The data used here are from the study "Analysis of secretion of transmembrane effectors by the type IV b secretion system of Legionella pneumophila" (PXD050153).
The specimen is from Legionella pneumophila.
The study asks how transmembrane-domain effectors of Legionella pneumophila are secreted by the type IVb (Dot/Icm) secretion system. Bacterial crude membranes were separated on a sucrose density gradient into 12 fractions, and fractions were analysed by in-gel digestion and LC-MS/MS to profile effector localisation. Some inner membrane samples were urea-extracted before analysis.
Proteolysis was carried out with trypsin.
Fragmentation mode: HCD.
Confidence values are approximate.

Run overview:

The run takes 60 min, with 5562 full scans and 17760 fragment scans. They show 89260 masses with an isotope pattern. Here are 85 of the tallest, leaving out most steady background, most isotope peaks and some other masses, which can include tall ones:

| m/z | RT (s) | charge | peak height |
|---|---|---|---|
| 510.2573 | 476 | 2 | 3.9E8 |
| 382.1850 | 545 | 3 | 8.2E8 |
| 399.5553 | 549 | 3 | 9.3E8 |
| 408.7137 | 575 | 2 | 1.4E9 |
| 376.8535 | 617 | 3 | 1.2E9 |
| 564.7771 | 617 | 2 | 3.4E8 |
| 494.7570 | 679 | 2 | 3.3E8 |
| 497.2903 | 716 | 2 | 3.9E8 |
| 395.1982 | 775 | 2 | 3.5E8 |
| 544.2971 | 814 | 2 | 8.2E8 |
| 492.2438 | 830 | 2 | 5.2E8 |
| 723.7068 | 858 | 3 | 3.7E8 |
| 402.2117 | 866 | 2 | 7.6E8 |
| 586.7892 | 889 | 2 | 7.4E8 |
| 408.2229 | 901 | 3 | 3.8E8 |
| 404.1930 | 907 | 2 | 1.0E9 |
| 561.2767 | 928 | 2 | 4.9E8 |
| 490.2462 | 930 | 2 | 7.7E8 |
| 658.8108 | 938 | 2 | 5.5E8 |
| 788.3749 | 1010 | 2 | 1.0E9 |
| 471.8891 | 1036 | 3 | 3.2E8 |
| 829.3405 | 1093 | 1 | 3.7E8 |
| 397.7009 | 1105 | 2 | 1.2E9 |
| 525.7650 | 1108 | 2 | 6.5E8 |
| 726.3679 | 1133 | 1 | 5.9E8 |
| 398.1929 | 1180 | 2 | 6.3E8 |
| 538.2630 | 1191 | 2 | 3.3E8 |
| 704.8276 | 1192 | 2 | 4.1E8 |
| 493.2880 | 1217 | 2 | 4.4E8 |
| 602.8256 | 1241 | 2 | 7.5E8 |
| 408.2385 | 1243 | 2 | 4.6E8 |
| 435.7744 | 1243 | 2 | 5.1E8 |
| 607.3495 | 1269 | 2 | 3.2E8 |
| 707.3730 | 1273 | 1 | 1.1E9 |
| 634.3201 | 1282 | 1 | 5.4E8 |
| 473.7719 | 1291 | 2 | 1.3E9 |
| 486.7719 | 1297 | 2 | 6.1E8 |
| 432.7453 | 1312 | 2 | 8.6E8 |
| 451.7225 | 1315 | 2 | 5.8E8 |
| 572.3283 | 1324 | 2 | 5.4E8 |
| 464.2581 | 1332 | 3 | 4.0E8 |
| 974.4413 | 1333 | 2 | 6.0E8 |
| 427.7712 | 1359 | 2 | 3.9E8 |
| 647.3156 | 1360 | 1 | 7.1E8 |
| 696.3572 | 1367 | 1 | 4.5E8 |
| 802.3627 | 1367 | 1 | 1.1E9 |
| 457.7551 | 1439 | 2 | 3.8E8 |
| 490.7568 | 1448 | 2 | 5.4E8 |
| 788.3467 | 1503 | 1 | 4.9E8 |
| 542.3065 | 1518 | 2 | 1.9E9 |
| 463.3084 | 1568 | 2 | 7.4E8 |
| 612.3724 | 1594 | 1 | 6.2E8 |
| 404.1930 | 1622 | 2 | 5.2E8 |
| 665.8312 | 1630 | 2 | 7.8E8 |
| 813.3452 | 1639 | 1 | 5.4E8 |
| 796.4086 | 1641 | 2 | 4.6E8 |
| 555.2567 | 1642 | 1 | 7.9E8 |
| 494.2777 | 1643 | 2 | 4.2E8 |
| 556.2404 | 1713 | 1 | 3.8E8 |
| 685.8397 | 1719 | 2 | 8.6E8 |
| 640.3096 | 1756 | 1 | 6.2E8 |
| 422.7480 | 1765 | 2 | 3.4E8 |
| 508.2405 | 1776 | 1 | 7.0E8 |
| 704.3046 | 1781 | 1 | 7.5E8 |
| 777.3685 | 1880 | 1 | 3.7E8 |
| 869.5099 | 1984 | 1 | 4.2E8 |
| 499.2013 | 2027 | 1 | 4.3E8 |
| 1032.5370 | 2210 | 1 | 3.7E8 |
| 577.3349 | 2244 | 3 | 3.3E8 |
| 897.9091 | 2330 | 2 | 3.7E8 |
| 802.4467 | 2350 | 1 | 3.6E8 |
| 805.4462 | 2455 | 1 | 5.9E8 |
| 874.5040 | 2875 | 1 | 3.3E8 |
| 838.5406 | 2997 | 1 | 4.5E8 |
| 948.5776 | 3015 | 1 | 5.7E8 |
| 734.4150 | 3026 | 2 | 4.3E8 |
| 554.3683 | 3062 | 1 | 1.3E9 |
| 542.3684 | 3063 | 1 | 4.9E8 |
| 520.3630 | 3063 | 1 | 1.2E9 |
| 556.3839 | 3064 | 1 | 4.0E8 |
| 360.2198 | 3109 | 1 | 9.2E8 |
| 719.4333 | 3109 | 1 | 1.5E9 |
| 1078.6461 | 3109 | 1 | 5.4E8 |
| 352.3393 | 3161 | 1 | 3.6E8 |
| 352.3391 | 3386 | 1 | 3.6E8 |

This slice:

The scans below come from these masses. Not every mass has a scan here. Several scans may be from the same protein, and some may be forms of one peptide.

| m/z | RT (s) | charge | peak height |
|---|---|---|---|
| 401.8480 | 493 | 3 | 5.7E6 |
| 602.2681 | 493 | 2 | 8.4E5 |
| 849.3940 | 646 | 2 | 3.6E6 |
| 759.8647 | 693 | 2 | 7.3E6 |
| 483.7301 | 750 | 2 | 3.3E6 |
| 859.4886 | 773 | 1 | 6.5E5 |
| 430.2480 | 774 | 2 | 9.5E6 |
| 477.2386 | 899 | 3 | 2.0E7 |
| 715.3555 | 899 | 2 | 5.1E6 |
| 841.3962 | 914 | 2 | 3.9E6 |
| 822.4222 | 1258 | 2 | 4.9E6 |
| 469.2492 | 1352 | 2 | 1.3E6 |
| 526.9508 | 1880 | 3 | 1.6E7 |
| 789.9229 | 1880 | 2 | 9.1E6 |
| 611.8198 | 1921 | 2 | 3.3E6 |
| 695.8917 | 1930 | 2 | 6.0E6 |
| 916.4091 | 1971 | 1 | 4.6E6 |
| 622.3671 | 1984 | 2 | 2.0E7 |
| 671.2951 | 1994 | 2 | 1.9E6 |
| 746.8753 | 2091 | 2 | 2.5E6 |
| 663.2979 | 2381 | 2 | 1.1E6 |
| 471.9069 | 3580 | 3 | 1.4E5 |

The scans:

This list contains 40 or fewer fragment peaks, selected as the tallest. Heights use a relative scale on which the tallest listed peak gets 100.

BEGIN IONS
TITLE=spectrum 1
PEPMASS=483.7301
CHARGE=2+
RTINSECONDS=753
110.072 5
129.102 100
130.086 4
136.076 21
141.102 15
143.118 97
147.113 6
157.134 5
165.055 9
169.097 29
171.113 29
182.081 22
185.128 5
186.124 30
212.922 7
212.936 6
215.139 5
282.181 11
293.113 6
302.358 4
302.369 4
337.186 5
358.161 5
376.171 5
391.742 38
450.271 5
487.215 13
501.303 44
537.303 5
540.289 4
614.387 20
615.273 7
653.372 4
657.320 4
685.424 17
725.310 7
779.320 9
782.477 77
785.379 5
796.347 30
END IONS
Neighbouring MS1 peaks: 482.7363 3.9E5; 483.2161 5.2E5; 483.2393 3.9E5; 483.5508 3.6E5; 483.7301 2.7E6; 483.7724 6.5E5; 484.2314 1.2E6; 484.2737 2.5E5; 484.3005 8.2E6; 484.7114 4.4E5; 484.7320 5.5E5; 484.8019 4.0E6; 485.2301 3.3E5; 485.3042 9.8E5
Likeliest peptide: GLADKGDQY [0.99]
Assigned peaks: 143.118 (a2), 796.347 (y7), 171.113 (b2), 182.081 (y1), 136.076 (Y immonium), 779.320 (y7-NH3), 725.310 (y6), 293.113 (y2-NH3), 785.379 (b8), 657.320 (b7)

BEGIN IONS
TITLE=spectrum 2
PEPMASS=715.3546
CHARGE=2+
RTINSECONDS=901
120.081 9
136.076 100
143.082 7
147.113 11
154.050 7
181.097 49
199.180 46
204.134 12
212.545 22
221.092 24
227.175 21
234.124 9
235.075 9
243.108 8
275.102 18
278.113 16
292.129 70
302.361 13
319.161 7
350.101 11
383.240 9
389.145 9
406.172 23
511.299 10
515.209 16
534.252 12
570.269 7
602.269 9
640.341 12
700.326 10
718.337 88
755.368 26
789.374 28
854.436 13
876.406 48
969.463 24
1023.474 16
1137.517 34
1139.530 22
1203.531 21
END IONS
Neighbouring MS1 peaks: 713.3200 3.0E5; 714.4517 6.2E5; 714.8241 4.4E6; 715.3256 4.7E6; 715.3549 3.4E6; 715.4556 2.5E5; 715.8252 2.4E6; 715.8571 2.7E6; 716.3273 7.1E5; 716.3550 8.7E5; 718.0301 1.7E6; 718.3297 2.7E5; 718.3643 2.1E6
Likeliest peptide: ILSM(ox)DVDEGAHVK [0.99]
Assigned peaks: 199.180 (a2), 755.368 (y7), 969.463 (y9), 1139.530 (y11-CH4SO), 1203.531 (y11), 227.175 (b2), 854.436 (y8), 640.341 (y6), 147.113 (y1), 350.101 (int SM(ox)D), 511.299 (y5), 602.269 (y11++), 383.240 (y3), 570.269 (y11-CH4SO++)
Likely co-fragmented peptide: YQNFSAPSSGADGK, 2+, precursor 714.82. Ions: 204.134 (y2), 292.129 (b2), 319.161 (y3), 406.172 (b3), 534.252 (y6), 718.337 (y8), 789.374 (y9), 876.406 (y10), 1023.474 (y11), 1137.517 (y12)

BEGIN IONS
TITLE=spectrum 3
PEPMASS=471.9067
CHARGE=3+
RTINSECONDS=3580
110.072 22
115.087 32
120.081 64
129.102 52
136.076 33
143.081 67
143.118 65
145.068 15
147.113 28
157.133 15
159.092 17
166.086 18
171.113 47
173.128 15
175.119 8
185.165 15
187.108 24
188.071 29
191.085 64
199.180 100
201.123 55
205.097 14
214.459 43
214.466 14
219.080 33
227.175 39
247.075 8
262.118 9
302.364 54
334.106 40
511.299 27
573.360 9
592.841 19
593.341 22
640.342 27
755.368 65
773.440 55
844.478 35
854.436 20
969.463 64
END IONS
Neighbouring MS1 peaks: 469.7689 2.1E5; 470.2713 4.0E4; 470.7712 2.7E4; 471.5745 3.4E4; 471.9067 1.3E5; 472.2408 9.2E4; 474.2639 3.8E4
Relative to scan 2, the neutral mass is about 16.00 Da lighter. The peaks in common include that scan's b2, y1, y5, y6, y7, y8 and y9.
Likeliest peptide: ILSMDVDEGAHVK [0.99]
Assigned peaks: 199.180 (a2), 755.368 (y7), 969.463 (y9), 129.102 (y1-H2O), 334.106 (int SMD), 227.175 (b2), 147.113 (y1), 511.299 (y5), 640.342 (y6), 110.072 (H immonium), 854.436 (y8)

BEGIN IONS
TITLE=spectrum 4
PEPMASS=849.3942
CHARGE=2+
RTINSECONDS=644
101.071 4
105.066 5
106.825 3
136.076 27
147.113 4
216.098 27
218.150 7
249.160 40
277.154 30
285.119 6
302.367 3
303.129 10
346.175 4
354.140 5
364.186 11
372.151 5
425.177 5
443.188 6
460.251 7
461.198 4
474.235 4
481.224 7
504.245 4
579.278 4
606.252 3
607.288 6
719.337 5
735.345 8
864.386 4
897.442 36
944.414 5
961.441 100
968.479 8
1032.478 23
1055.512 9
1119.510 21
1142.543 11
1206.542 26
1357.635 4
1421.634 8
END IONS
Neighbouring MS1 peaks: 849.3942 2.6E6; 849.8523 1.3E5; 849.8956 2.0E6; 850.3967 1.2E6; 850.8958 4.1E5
Likeliest peptide: YLSQSSAPEQM(ox)NQAK [0.99]
Assigned peaks: 961.441 (y8), 249.160 (a2), 897.442 (y8-CH4SO), 277.154 (b2), 216.098 (int SQ), 136.076 (Y immonium), 1206.542 (y11), 1032.478 (y9), 1119.510 (y10), 1142.543 (y11-CH4SO), 364.186 (b3), 303.129 (int SQS), 1055.512 (y10-CH4SO), 968.479 (y9-CH4SO), 1421.634 (y13), 735.345 (y6), 218.150 (y2), 460.251 (y4), 481.224 (y8++), 607.288 (y5), 285.119 (int SQS-H2O), 719.337 (b7-H2O), 944.414 (y8-NH3), 474.235 (b4-H2O), 147.113 (y1), 579.278 (b5), 864.386 (y7), 1357.635 (y13-CH4SO), 346.175 (b3-H2O), 101.071 (Q immonium)

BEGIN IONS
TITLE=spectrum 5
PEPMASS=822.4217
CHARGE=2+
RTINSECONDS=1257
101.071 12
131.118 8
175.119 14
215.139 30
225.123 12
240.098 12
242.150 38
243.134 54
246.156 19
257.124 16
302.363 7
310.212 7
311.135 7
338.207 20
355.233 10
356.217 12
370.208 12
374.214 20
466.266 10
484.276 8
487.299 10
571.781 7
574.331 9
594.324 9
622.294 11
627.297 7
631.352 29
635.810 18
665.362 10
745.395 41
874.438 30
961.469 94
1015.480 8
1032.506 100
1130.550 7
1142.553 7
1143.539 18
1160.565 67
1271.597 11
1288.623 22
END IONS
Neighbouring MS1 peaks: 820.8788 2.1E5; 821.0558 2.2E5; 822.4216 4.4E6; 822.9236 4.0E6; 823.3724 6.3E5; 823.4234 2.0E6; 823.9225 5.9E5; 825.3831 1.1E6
Likeliest peptide: ELLQQASENGSLQAR [0.99]
Assigned peaks: 1032.506 (y10), 961.469 (y9), 1160.565 (y11), 243.134 (b2), 745.395 (y7), 242.150 (int LQ), 874.438 (y8), 215.139 (a2), 631.352 (y6), 1288.623 (y12), 338.207 (b3-H2O), 374.214 (y3), 246.156 (y2), 1143.539 (y11-NH3), 635.810 (y12-H2O++), 257.124 (int QQ), 175.119 (y1), 101.071 (Q immonium), 356.217 (b3), 370.208 (int LQQ), 225.123 (b2-H2O), 1271.597 (y12-NH3), 355.233 (int LLQ), 665.362 (b6-H2O), 487.299 (y4), 466.266 (b4-H2O), 574.331 (y5), 594.324 (b5-H2O), 484.276 (b4), 1015.480 (y10-NH3), 571.781 (y11-H2O++), 1142.553 (y11-H2O)

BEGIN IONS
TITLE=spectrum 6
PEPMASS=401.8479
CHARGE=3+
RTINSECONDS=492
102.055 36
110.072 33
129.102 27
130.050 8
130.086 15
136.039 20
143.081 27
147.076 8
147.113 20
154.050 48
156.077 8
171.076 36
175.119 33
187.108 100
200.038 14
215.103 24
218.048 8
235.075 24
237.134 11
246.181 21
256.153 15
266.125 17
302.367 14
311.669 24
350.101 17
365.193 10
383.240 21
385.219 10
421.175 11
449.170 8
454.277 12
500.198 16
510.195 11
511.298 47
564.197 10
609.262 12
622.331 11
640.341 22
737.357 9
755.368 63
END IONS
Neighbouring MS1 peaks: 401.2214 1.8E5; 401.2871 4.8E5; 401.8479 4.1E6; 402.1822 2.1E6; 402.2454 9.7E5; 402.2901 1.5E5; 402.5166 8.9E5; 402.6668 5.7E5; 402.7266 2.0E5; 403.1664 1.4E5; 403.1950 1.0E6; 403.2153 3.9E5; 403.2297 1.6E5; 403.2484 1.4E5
Against scan 2, this peptide measures about 226.17 Da lighter. Shared peaks include scan 2's y1, y3, y5, y6 and y7.
Likeliest peptide: SM(ox)DVDEGAHVK [0.99]
Assigned peaks: 187.108 (int DV-CO), 755.368 (y7), 511.298 (y5), 102.055 (E immonium), 171.076 (b2-CH4SO), 110.072 (H immonium), 129.102 (y1-H2O), 235.075 (b2), 311.669 (y6-H2O++), 215.103 (int DV), 640.341 (y6), 383.240 (y3), 246.181 (y2), 147.113 (y1), 350.101 (b3), 266.125 (int GAH), 500.198 (b5-CH4SO), 256.153 (y5++), 130.086 (y1-NH3), 454.277 (y4), 237.134 (int HV), 622.331 (y6-H2O), 421.175 (a4), 564.197 (b5), 365.193 (int GAHV), 737.357 (y7-H2O), 449.170 (b4)

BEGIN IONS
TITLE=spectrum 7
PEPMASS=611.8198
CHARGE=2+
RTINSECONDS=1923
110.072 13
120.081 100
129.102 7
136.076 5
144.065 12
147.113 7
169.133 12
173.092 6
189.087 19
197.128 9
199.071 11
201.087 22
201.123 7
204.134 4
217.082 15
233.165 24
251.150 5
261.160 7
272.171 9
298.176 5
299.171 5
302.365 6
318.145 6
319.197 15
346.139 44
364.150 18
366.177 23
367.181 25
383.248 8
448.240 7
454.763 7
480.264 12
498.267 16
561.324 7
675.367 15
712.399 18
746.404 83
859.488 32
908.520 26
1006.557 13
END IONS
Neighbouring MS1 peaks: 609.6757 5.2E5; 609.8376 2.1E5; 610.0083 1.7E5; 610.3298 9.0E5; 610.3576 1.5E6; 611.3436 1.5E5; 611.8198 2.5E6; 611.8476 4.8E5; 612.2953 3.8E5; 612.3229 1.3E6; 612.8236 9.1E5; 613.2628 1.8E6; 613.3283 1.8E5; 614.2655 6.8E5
Likeliest peptide: DTFIANLETAK [0.99]
Assigned peaks: 120.081 (F immonium), 746.404 (y7), 346.139 (b3-H2O), 859.488 (y8), 233.165 (int FI-CO), 189.087 (a2), 364.150 (b3), 217.082 (b2), 675.367 (y6), 319.197 (y3), 1006.557 (y9), 199.071 (b2-H2O), 261.160 (int FI), 448.240 (y4), 561.324 (y5), 147.113 (y1), 129.102 (y1-H2O), 201.123 (y2-NH3), 173.092 (int TA), 299.171 (int IAN)

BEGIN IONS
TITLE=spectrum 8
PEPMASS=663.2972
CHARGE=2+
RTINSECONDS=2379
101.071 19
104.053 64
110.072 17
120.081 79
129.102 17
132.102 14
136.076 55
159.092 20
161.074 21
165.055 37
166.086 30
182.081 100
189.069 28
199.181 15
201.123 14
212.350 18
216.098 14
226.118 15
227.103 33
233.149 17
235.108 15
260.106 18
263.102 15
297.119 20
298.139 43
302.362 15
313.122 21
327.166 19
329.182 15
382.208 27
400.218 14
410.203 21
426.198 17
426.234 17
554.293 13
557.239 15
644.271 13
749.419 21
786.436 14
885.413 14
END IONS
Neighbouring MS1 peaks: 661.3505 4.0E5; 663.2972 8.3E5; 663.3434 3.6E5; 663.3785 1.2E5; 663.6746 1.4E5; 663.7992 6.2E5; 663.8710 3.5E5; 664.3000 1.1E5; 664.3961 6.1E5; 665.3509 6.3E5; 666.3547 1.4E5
Likeliest peptide: GAPEAMSQLAGMY [0.99]
Assigned peaks: 182.081 (y1), 104.053 (M immonium), 136.076 (Y immonium), 298.139 (int APE), 313.122 (y2), 101.071 (a2), 260.106 (int AGM), 426.198 (b5), 329.182 (int SQL), 226.118 (b3), 557.239 (b6), 885.413 (b9), 400.218 (int SQLA), 644.271 (b7)

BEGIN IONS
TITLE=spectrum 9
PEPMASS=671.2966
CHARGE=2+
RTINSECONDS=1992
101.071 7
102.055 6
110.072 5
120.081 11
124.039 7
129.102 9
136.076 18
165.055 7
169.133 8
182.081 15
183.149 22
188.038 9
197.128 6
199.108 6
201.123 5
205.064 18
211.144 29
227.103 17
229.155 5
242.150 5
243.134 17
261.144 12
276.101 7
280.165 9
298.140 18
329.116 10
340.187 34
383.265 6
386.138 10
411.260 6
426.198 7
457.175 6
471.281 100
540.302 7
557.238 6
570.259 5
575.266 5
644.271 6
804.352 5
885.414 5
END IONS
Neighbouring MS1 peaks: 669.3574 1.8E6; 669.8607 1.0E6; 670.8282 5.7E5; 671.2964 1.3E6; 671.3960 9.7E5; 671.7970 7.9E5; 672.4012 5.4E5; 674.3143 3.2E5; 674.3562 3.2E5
Compared with scan 8, the neutral mass is about 16.00 Da heavier. The peaks in common include that scan's b5, b6, b7, b9 and y1. Moved by the same mass: scan 8's y2 to 329.116.
Likeliest peptide: GAPEAMSQLAGM(ox)Y [0.99]
Assigned peaks: 136.076 (Y immonium), 182.081 (y1), 329.116 (y2), 386.138 (y3), 426.198 (b5), 101.071 (a2), 457.175 (y4), 644.271 (b7), 102.055 (E immonium), 557.238 (b6), 570.259 (y5), 885.414 (b9)

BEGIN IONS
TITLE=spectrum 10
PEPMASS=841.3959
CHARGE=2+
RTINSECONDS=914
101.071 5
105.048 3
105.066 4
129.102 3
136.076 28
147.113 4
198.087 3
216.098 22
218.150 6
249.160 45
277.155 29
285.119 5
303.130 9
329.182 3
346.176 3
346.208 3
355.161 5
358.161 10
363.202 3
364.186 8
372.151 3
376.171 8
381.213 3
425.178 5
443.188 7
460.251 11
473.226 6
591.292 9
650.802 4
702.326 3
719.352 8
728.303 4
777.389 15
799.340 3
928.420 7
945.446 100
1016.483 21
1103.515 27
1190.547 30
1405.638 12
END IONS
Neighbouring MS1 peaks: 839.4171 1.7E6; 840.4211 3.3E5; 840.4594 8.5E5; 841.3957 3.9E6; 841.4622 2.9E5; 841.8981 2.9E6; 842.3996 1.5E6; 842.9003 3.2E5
Against scan 4, this peptide measures about 16.00 Da lighter. The peaks in common include that scan's b2, b3, y1, y2 and y4. Moved by the same mass, divided by the ion's charge: scan 4's y5 to 591.292, y6 to 719.352, y8 to 945.446, y8++ to 473.226, y9 to 1016.483.
Likeliest peptide: YLSQSSAPEQMNQAK [0.99]
Assigned peaks: 945.446 (y8), 249.160 (a2), 1190.547 (y11), 277.155 (b2), 136.076 (Y immonium), 1103.515 (y10), 216.098 (int SQ), 1016.483 (y9), 1405.638 (y13), 460.251 (y4), 591.292 (y5), 303.130 (int SQS), 719.352 (y6), 364.186 (b3), 928.420 (y8-NH3), 218.150 (y2), 473.226 (y8++), 355.161 (int PEQ), 285.119 (int SQS-H2O), 101.071 (Q immonium), 147.113 (y1), 728.303 (int PEQMNQ), 650.802 (y12-H2O++), 329.182 (y3-NH3), 346.208 (y3), 198.087 (int SQ-H2O), 129.102 (y1-H2O), 346.176 (b3-H2O), 702.326 (y6-NH3)

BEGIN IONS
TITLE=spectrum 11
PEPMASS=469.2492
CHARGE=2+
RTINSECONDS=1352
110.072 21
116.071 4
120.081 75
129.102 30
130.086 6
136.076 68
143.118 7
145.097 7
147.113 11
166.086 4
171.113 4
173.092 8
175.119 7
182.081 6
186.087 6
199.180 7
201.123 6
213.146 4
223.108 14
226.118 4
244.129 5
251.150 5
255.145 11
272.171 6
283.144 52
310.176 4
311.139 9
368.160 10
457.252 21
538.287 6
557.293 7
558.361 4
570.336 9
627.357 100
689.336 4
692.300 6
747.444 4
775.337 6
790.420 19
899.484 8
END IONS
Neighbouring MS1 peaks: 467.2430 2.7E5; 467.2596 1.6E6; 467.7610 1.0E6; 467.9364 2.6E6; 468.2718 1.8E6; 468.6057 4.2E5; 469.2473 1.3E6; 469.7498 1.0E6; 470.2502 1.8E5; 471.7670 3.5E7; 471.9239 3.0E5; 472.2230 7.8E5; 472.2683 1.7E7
Likeliest peptide: FYGLGQPR [0.99]
Assigned peaks: 627.357 (y6), 120.081 (F immonium), 136.076 (Y immonium), 283.144 (a2), 457.252 (y4), 790.420 (y7), 255.145 (y2-NH3), 368.160 (b3), 570.336 (y5), 311.139 (b2), 143.118 (int GL-CO), 175.119 (y1), 186.087 (int GQ), 272.171 (y2), 171.113 (int GL), 226.118 (int QP)

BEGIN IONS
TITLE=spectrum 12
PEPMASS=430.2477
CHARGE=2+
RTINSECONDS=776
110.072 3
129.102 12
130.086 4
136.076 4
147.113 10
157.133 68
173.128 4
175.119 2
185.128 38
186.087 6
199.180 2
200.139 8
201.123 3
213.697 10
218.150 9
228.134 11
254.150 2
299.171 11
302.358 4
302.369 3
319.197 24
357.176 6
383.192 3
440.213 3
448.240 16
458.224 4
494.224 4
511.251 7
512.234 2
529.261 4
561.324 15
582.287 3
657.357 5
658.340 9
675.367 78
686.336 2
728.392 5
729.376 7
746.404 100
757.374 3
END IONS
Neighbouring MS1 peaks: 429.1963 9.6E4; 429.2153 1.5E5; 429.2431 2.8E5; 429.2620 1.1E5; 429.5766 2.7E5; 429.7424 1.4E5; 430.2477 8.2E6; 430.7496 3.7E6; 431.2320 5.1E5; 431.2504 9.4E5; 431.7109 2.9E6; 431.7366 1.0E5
Compared with scan 7, the neutral mass is about 363.14 Da lighter. Shared peaks include scan 7's y1, y3, y4, y5, y6 and y7.
Likeliest peptide: IANLETAK [0.99]
Assigned peaks: 746.404 (y7), 675.367 (y6), 157.133 (a2), 185.128 (b2), 319.197 (y3), 448.240 (y4), 561.324 (y5), 129.102 (y1-H2O), 299.171 (b3), 228.134 (int NL), 147.113 (y1), 658.340 (y6-NH3), 218.150 (y2), 200.139 (y2-H2O), 729.376 (y7-NH3), 186.087 (int AN), 357.176 (int NLE), 657.357 (y6-H2O), 728.392 (y7-H2O), 458.224 (int NLET), 130.086 (y1-NH3), 201.123 (y2-NH3)

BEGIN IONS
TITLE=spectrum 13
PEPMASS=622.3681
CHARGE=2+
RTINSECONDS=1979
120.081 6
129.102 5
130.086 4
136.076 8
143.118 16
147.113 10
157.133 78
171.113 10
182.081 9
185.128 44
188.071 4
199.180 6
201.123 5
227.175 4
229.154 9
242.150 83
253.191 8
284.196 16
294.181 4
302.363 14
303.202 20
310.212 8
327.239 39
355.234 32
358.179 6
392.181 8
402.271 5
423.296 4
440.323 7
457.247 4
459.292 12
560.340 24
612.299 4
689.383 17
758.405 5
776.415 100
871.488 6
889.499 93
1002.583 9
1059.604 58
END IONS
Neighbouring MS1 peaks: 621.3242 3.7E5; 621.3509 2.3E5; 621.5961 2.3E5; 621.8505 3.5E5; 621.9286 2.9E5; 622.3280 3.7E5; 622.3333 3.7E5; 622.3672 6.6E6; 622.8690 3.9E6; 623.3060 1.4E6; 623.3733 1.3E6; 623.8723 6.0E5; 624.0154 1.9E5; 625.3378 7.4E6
Likeliest peptide: ALGLLSETGVGVK [0.99]
Assigned peaks: 776.415 (y8), 889.499 (y9), 242.150 (b3), 157.133 (a2), 1059.604 (y11), 185.128 (b2), 327.239 (a4), 355.234 (b4), 560.340 (y6), 303.202 (y3), 689.383 (y7), 143.118 (int LG-CO), 284.196 (int LGL), 459.292 (y5), 147.113 (y1), 171.113 (int LG), 229.154 (y2-NH3), 1002.583 (y10), 199.180 (int LL-CO), 871.488 (y9-H2O), 402.271 (y4), 129.102 (y1-H2O), 758.405 (y8-H2O), 201.123 (int LS), 130.086 (y1-NH3), 227.175 (int LL)

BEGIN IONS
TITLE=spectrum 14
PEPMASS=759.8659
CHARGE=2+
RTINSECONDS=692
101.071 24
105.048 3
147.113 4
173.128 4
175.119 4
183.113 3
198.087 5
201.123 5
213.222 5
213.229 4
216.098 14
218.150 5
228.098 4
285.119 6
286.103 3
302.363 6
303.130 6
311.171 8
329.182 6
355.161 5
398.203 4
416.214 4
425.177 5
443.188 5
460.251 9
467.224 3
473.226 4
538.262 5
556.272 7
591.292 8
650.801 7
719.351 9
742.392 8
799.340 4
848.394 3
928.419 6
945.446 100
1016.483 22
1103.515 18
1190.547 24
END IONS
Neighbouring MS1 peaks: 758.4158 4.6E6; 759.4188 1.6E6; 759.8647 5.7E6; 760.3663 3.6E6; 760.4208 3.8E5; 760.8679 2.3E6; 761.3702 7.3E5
Against scan 10, this peptide measures about 163.06 Da lighter. Shared peaks include that scan's y4, y5, y6, y8, y8++, y9, y10 and y11. Moved by the same mass: scan 10's b3 to 201.123 (b2 here).
Likeliest peptide: LSQSSAPEQMNQAK [0.99]
Assigned peaks: 945.446 (y8), 101.071 (Q immonium), 1190.547 (y11), 1016.483 (y9), 1103.515 (y10), 216.098 (int SQ), 460.251 (y4), 719.351 (y6), 311.171 (b3-H2O), 591.292 (y5), 556.272 (b6-H2O), 650.801 (y12-H2O++), 329.182 (b3), 285.119 (int SQS-H2O), 303.130 (int SQS), 218.150 (y2), 198.087 (int SQ-H2O), 201.123 (b2), 355.161 (int PEQ), 416.214 (b4), 473.226 (y8++), 398.203 (b4-H2O), 173.128 (a2), 147.113 (y1), 848.394 (y7), 183.113 (b2-H2O)

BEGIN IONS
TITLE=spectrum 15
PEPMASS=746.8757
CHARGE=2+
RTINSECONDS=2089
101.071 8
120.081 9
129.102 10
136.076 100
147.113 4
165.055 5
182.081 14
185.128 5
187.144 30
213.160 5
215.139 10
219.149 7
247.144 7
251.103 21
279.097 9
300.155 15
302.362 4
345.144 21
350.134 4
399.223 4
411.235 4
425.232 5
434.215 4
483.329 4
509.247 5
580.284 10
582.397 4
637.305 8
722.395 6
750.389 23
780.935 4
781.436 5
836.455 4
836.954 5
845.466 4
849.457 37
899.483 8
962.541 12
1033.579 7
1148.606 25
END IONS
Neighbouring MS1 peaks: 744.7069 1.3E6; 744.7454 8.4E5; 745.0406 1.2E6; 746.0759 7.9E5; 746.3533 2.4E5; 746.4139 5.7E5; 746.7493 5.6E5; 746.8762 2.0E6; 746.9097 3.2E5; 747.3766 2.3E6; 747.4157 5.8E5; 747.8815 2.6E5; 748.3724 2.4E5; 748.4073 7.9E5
Likeliest peptide: LGNSHAGIVLADYY [0.99]
Assigned peaks: 136.076 (Y immonium), 849.457 (b9), 1148.606 (b12), 750.389 (b8), 251.103 (int DY-CO), 345.144 (y2), 300.155 (int LAD), 182.081 (y1), 962.541 (b10), 580.284 (b6), 279.097 (int DY), 637.305 (b7), 1033.579 (b11), 722.395 (a8), 185.128 (int LA), 509.247 (b5), 425.232 (b9++), 213.160 (int IV), 350.134 (int ADY), 399.223 (int VLAD)

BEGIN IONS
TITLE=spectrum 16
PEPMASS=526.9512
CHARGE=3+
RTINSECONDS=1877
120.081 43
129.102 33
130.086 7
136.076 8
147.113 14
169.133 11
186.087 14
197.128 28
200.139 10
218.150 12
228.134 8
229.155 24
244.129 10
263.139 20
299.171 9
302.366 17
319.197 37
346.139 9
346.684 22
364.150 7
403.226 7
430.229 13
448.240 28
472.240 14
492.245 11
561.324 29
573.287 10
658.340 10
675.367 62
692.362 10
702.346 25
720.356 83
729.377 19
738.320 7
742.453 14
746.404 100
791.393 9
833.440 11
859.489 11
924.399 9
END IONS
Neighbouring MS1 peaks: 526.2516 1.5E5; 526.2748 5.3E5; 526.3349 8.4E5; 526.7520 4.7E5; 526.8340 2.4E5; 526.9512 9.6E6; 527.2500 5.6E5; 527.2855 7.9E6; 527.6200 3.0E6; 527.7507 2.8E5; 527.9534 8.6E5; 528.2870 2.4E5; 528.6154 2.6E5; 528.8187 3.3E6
Against scan 7, the neutral mass is about 356.21 Da heavier. The peaks in common include that scan's y1, y3, y4, y5, y6, y7 and y8. Shifted by that mass: scan 7's b2 to 573.287 (b5 here), b3 to 720.356 (b6 here).
Likeliest peptide: LDKDTFIANLETAK [0.99]
Assigned peaks: 746.404 (y7), 720.356 (b6), 675.367 (y6), 120.081 (F immonium), 319.197 (y3), 129.102 (y1-H2O), 561.324 (y5), 448.240 (y4), 702.346 (b6-H2O), 729.377 (y7-NH3), 147.113 (y1), 472.240 (b4), 186.087 (int AN), 430.229 (y4-H2O), 218.150 (y2), 833.440 (b7), 492.245 (int KDTF), 859.489 (y8), 244.129 (int DK), 692.362 (a6), 573.287 (b5), 200.139 (y2-H2O), 658.340 (y6-NH3), 346.139 (int DTF-H2O), 299.171 (int IAN), 228.134 (int NL), 364.150 (int DTF), 130.086 (y1-NH3)

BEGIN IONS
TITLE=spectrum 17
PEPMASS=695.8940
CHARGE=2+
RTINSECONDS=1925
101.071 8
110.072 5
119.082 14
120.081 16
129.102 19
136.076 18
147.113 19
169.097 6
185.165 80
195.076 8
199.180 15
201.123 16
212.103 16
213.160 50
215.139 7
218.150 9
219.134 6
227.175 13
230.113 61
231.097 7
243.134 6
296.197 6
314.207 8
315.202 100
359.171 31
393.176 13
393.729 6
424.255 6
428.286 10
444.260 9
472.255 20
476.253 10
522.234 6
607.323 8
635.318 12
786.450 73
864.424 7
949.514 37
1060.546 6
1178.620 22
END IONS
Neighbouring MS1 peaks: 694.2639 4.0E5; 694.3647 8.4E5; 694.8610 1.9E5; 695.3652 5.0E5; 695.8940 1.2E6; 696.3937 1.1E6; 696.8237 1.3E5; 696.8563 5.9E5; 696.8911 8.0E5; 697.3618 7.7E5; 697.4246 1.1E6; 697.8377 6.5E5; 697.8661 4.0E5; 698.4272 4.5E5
Likeliest peptide: LVTQYPNFIPAK [0.99]
Assigned peaks: 315.202 (y3), 185.165 (a2), 786.450 (y7), 230.113 (int TQ), 213.160 (b2), 949.514 (y8), 359.171 (int PNF), 1178.620 (y10), 472.255 (int PNFI), 147.113 (y1), 129.102 (y1-H2O), 136.076 (Y immonium), 120.081 (F immonium), 212.103 (int PN), 201.123 (y2-NH3), 393.176 (int TQY), 428.286 (y4), 218.150 (y2), 314.207 (b3), 101.071 (Q immonium), 393.729 (y7++), 424.255 (b4-H2O), 522.234 (int YPNF), 1060.546 (y9-NH3), 169.097 (int PA), 296.197 (b3-H2O)

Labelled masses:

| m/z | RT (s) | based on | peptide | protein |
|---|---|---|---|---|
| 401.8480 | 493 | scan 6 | SM(ox)DVDEGAHVK | HlyD family secretion protein (Q5ZXS3) |
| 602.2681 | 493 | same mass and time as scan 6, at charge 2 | SM(ox)DVDEGAHVK | HlyD family secretion protein (Q5ZXS3) |
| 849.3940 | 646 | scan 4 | YLSQSSAPEQM(ox)NQAK | Enhanced entry protein EnhC (A0AAN5SZC6) |
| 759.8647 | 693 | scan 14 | LSQSSAPEQMNQAK | Enhanced entry protein EnhC (A0AAN5SZC6) |
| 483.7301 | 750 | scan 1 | GLADKGDQY | Enhanced entry protein EnhC (A0AAN5SZC6) |
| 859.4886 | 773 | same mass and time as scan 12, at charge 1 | IANLETAK | HlyD family secretion protein (Q5ZXS3) |
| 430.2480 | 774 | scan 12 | IANLETAK | HlyD family secretion protein (Q5ZXS3) |
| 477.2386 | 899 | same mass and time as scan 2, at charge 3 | ILSM(ox)DVDEGAHVK | HlyD family secretion protein (Q5ZXS3) |
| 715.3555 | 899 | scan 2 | ILSM(ox)DVDEGAHVK | HlyD family secretion protein (Q5ZXS3) |
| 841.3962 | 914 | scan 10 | YLSQSSAPEQMNQAK | Enhanced entry protein EnhC (A0AAN5SZC6) |
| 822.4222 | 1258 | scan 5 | ELLQQASENGSLQAR | Enhanced entry protein EnhC (A0AAN5SZC6) |
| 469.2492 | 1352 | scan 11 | FYGLGQPR | Enhanced entry protein EnhC (A0AAN5SZC6) |
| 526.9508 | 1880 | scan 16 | LDKDTFIANLETAK | HlyD family secretion protein (Q5ZXS3) |
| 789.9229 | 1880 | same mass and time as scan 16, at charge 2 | LDKDTFIANLETAK | HlyD family secretion protein (Q5ZXS3) |
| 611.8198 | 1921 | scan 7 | DTFIANLETAK | HlyD family secretion protein (Q5ZXS3) |
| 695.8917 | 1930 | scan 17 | LVTQYPNFIPAK | Enhanced entry protein EnhC (A0AAN5SZC6) |
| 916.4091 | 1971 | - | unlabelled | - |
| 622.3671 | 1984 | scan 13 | ALGLLSETGVGVK | Enhanced entry protein EnhC (A0AAN5SZC6) |
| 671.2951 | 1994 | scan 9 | GAPEAMSQLAGM(ox)Y | Enhanced entry protein EnhC (A0AAN5SZC6) |
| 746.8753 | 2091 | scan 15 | LGNSHAGIVLADYY | Enhanced entry protein EnhC (A0AAN5SZC6) |
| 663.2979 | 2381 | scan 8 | GAPEAMSQLAGMY | Enhanced entry protein EnhC (A0AAN5SZC6) |
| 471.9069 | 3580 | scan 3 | ILSMDVDEGAHVK | HlyD family secretion protein (Q5ZXS3) |

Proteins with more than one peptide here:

- Scans 1, 4, 5, 8, 9, 10, 11, 13, 14, 15 and 17: 9 peptides of Enhanced entry protein EnhC (JBJ86_00680, A0AAN5SZC6). These scans cover residues 788-815, 820-828, 965-985, 1008-1020, 1100-1114 and 1173-1184 of its 1200 residues.
- Scans 2, 3, 6, 7, 12 and 16: 5 peptides of HlyD family secretion protein (lpg0658, Q5ZXS3). These scans cover residues 61-73 and 81-94 of its 285 residues.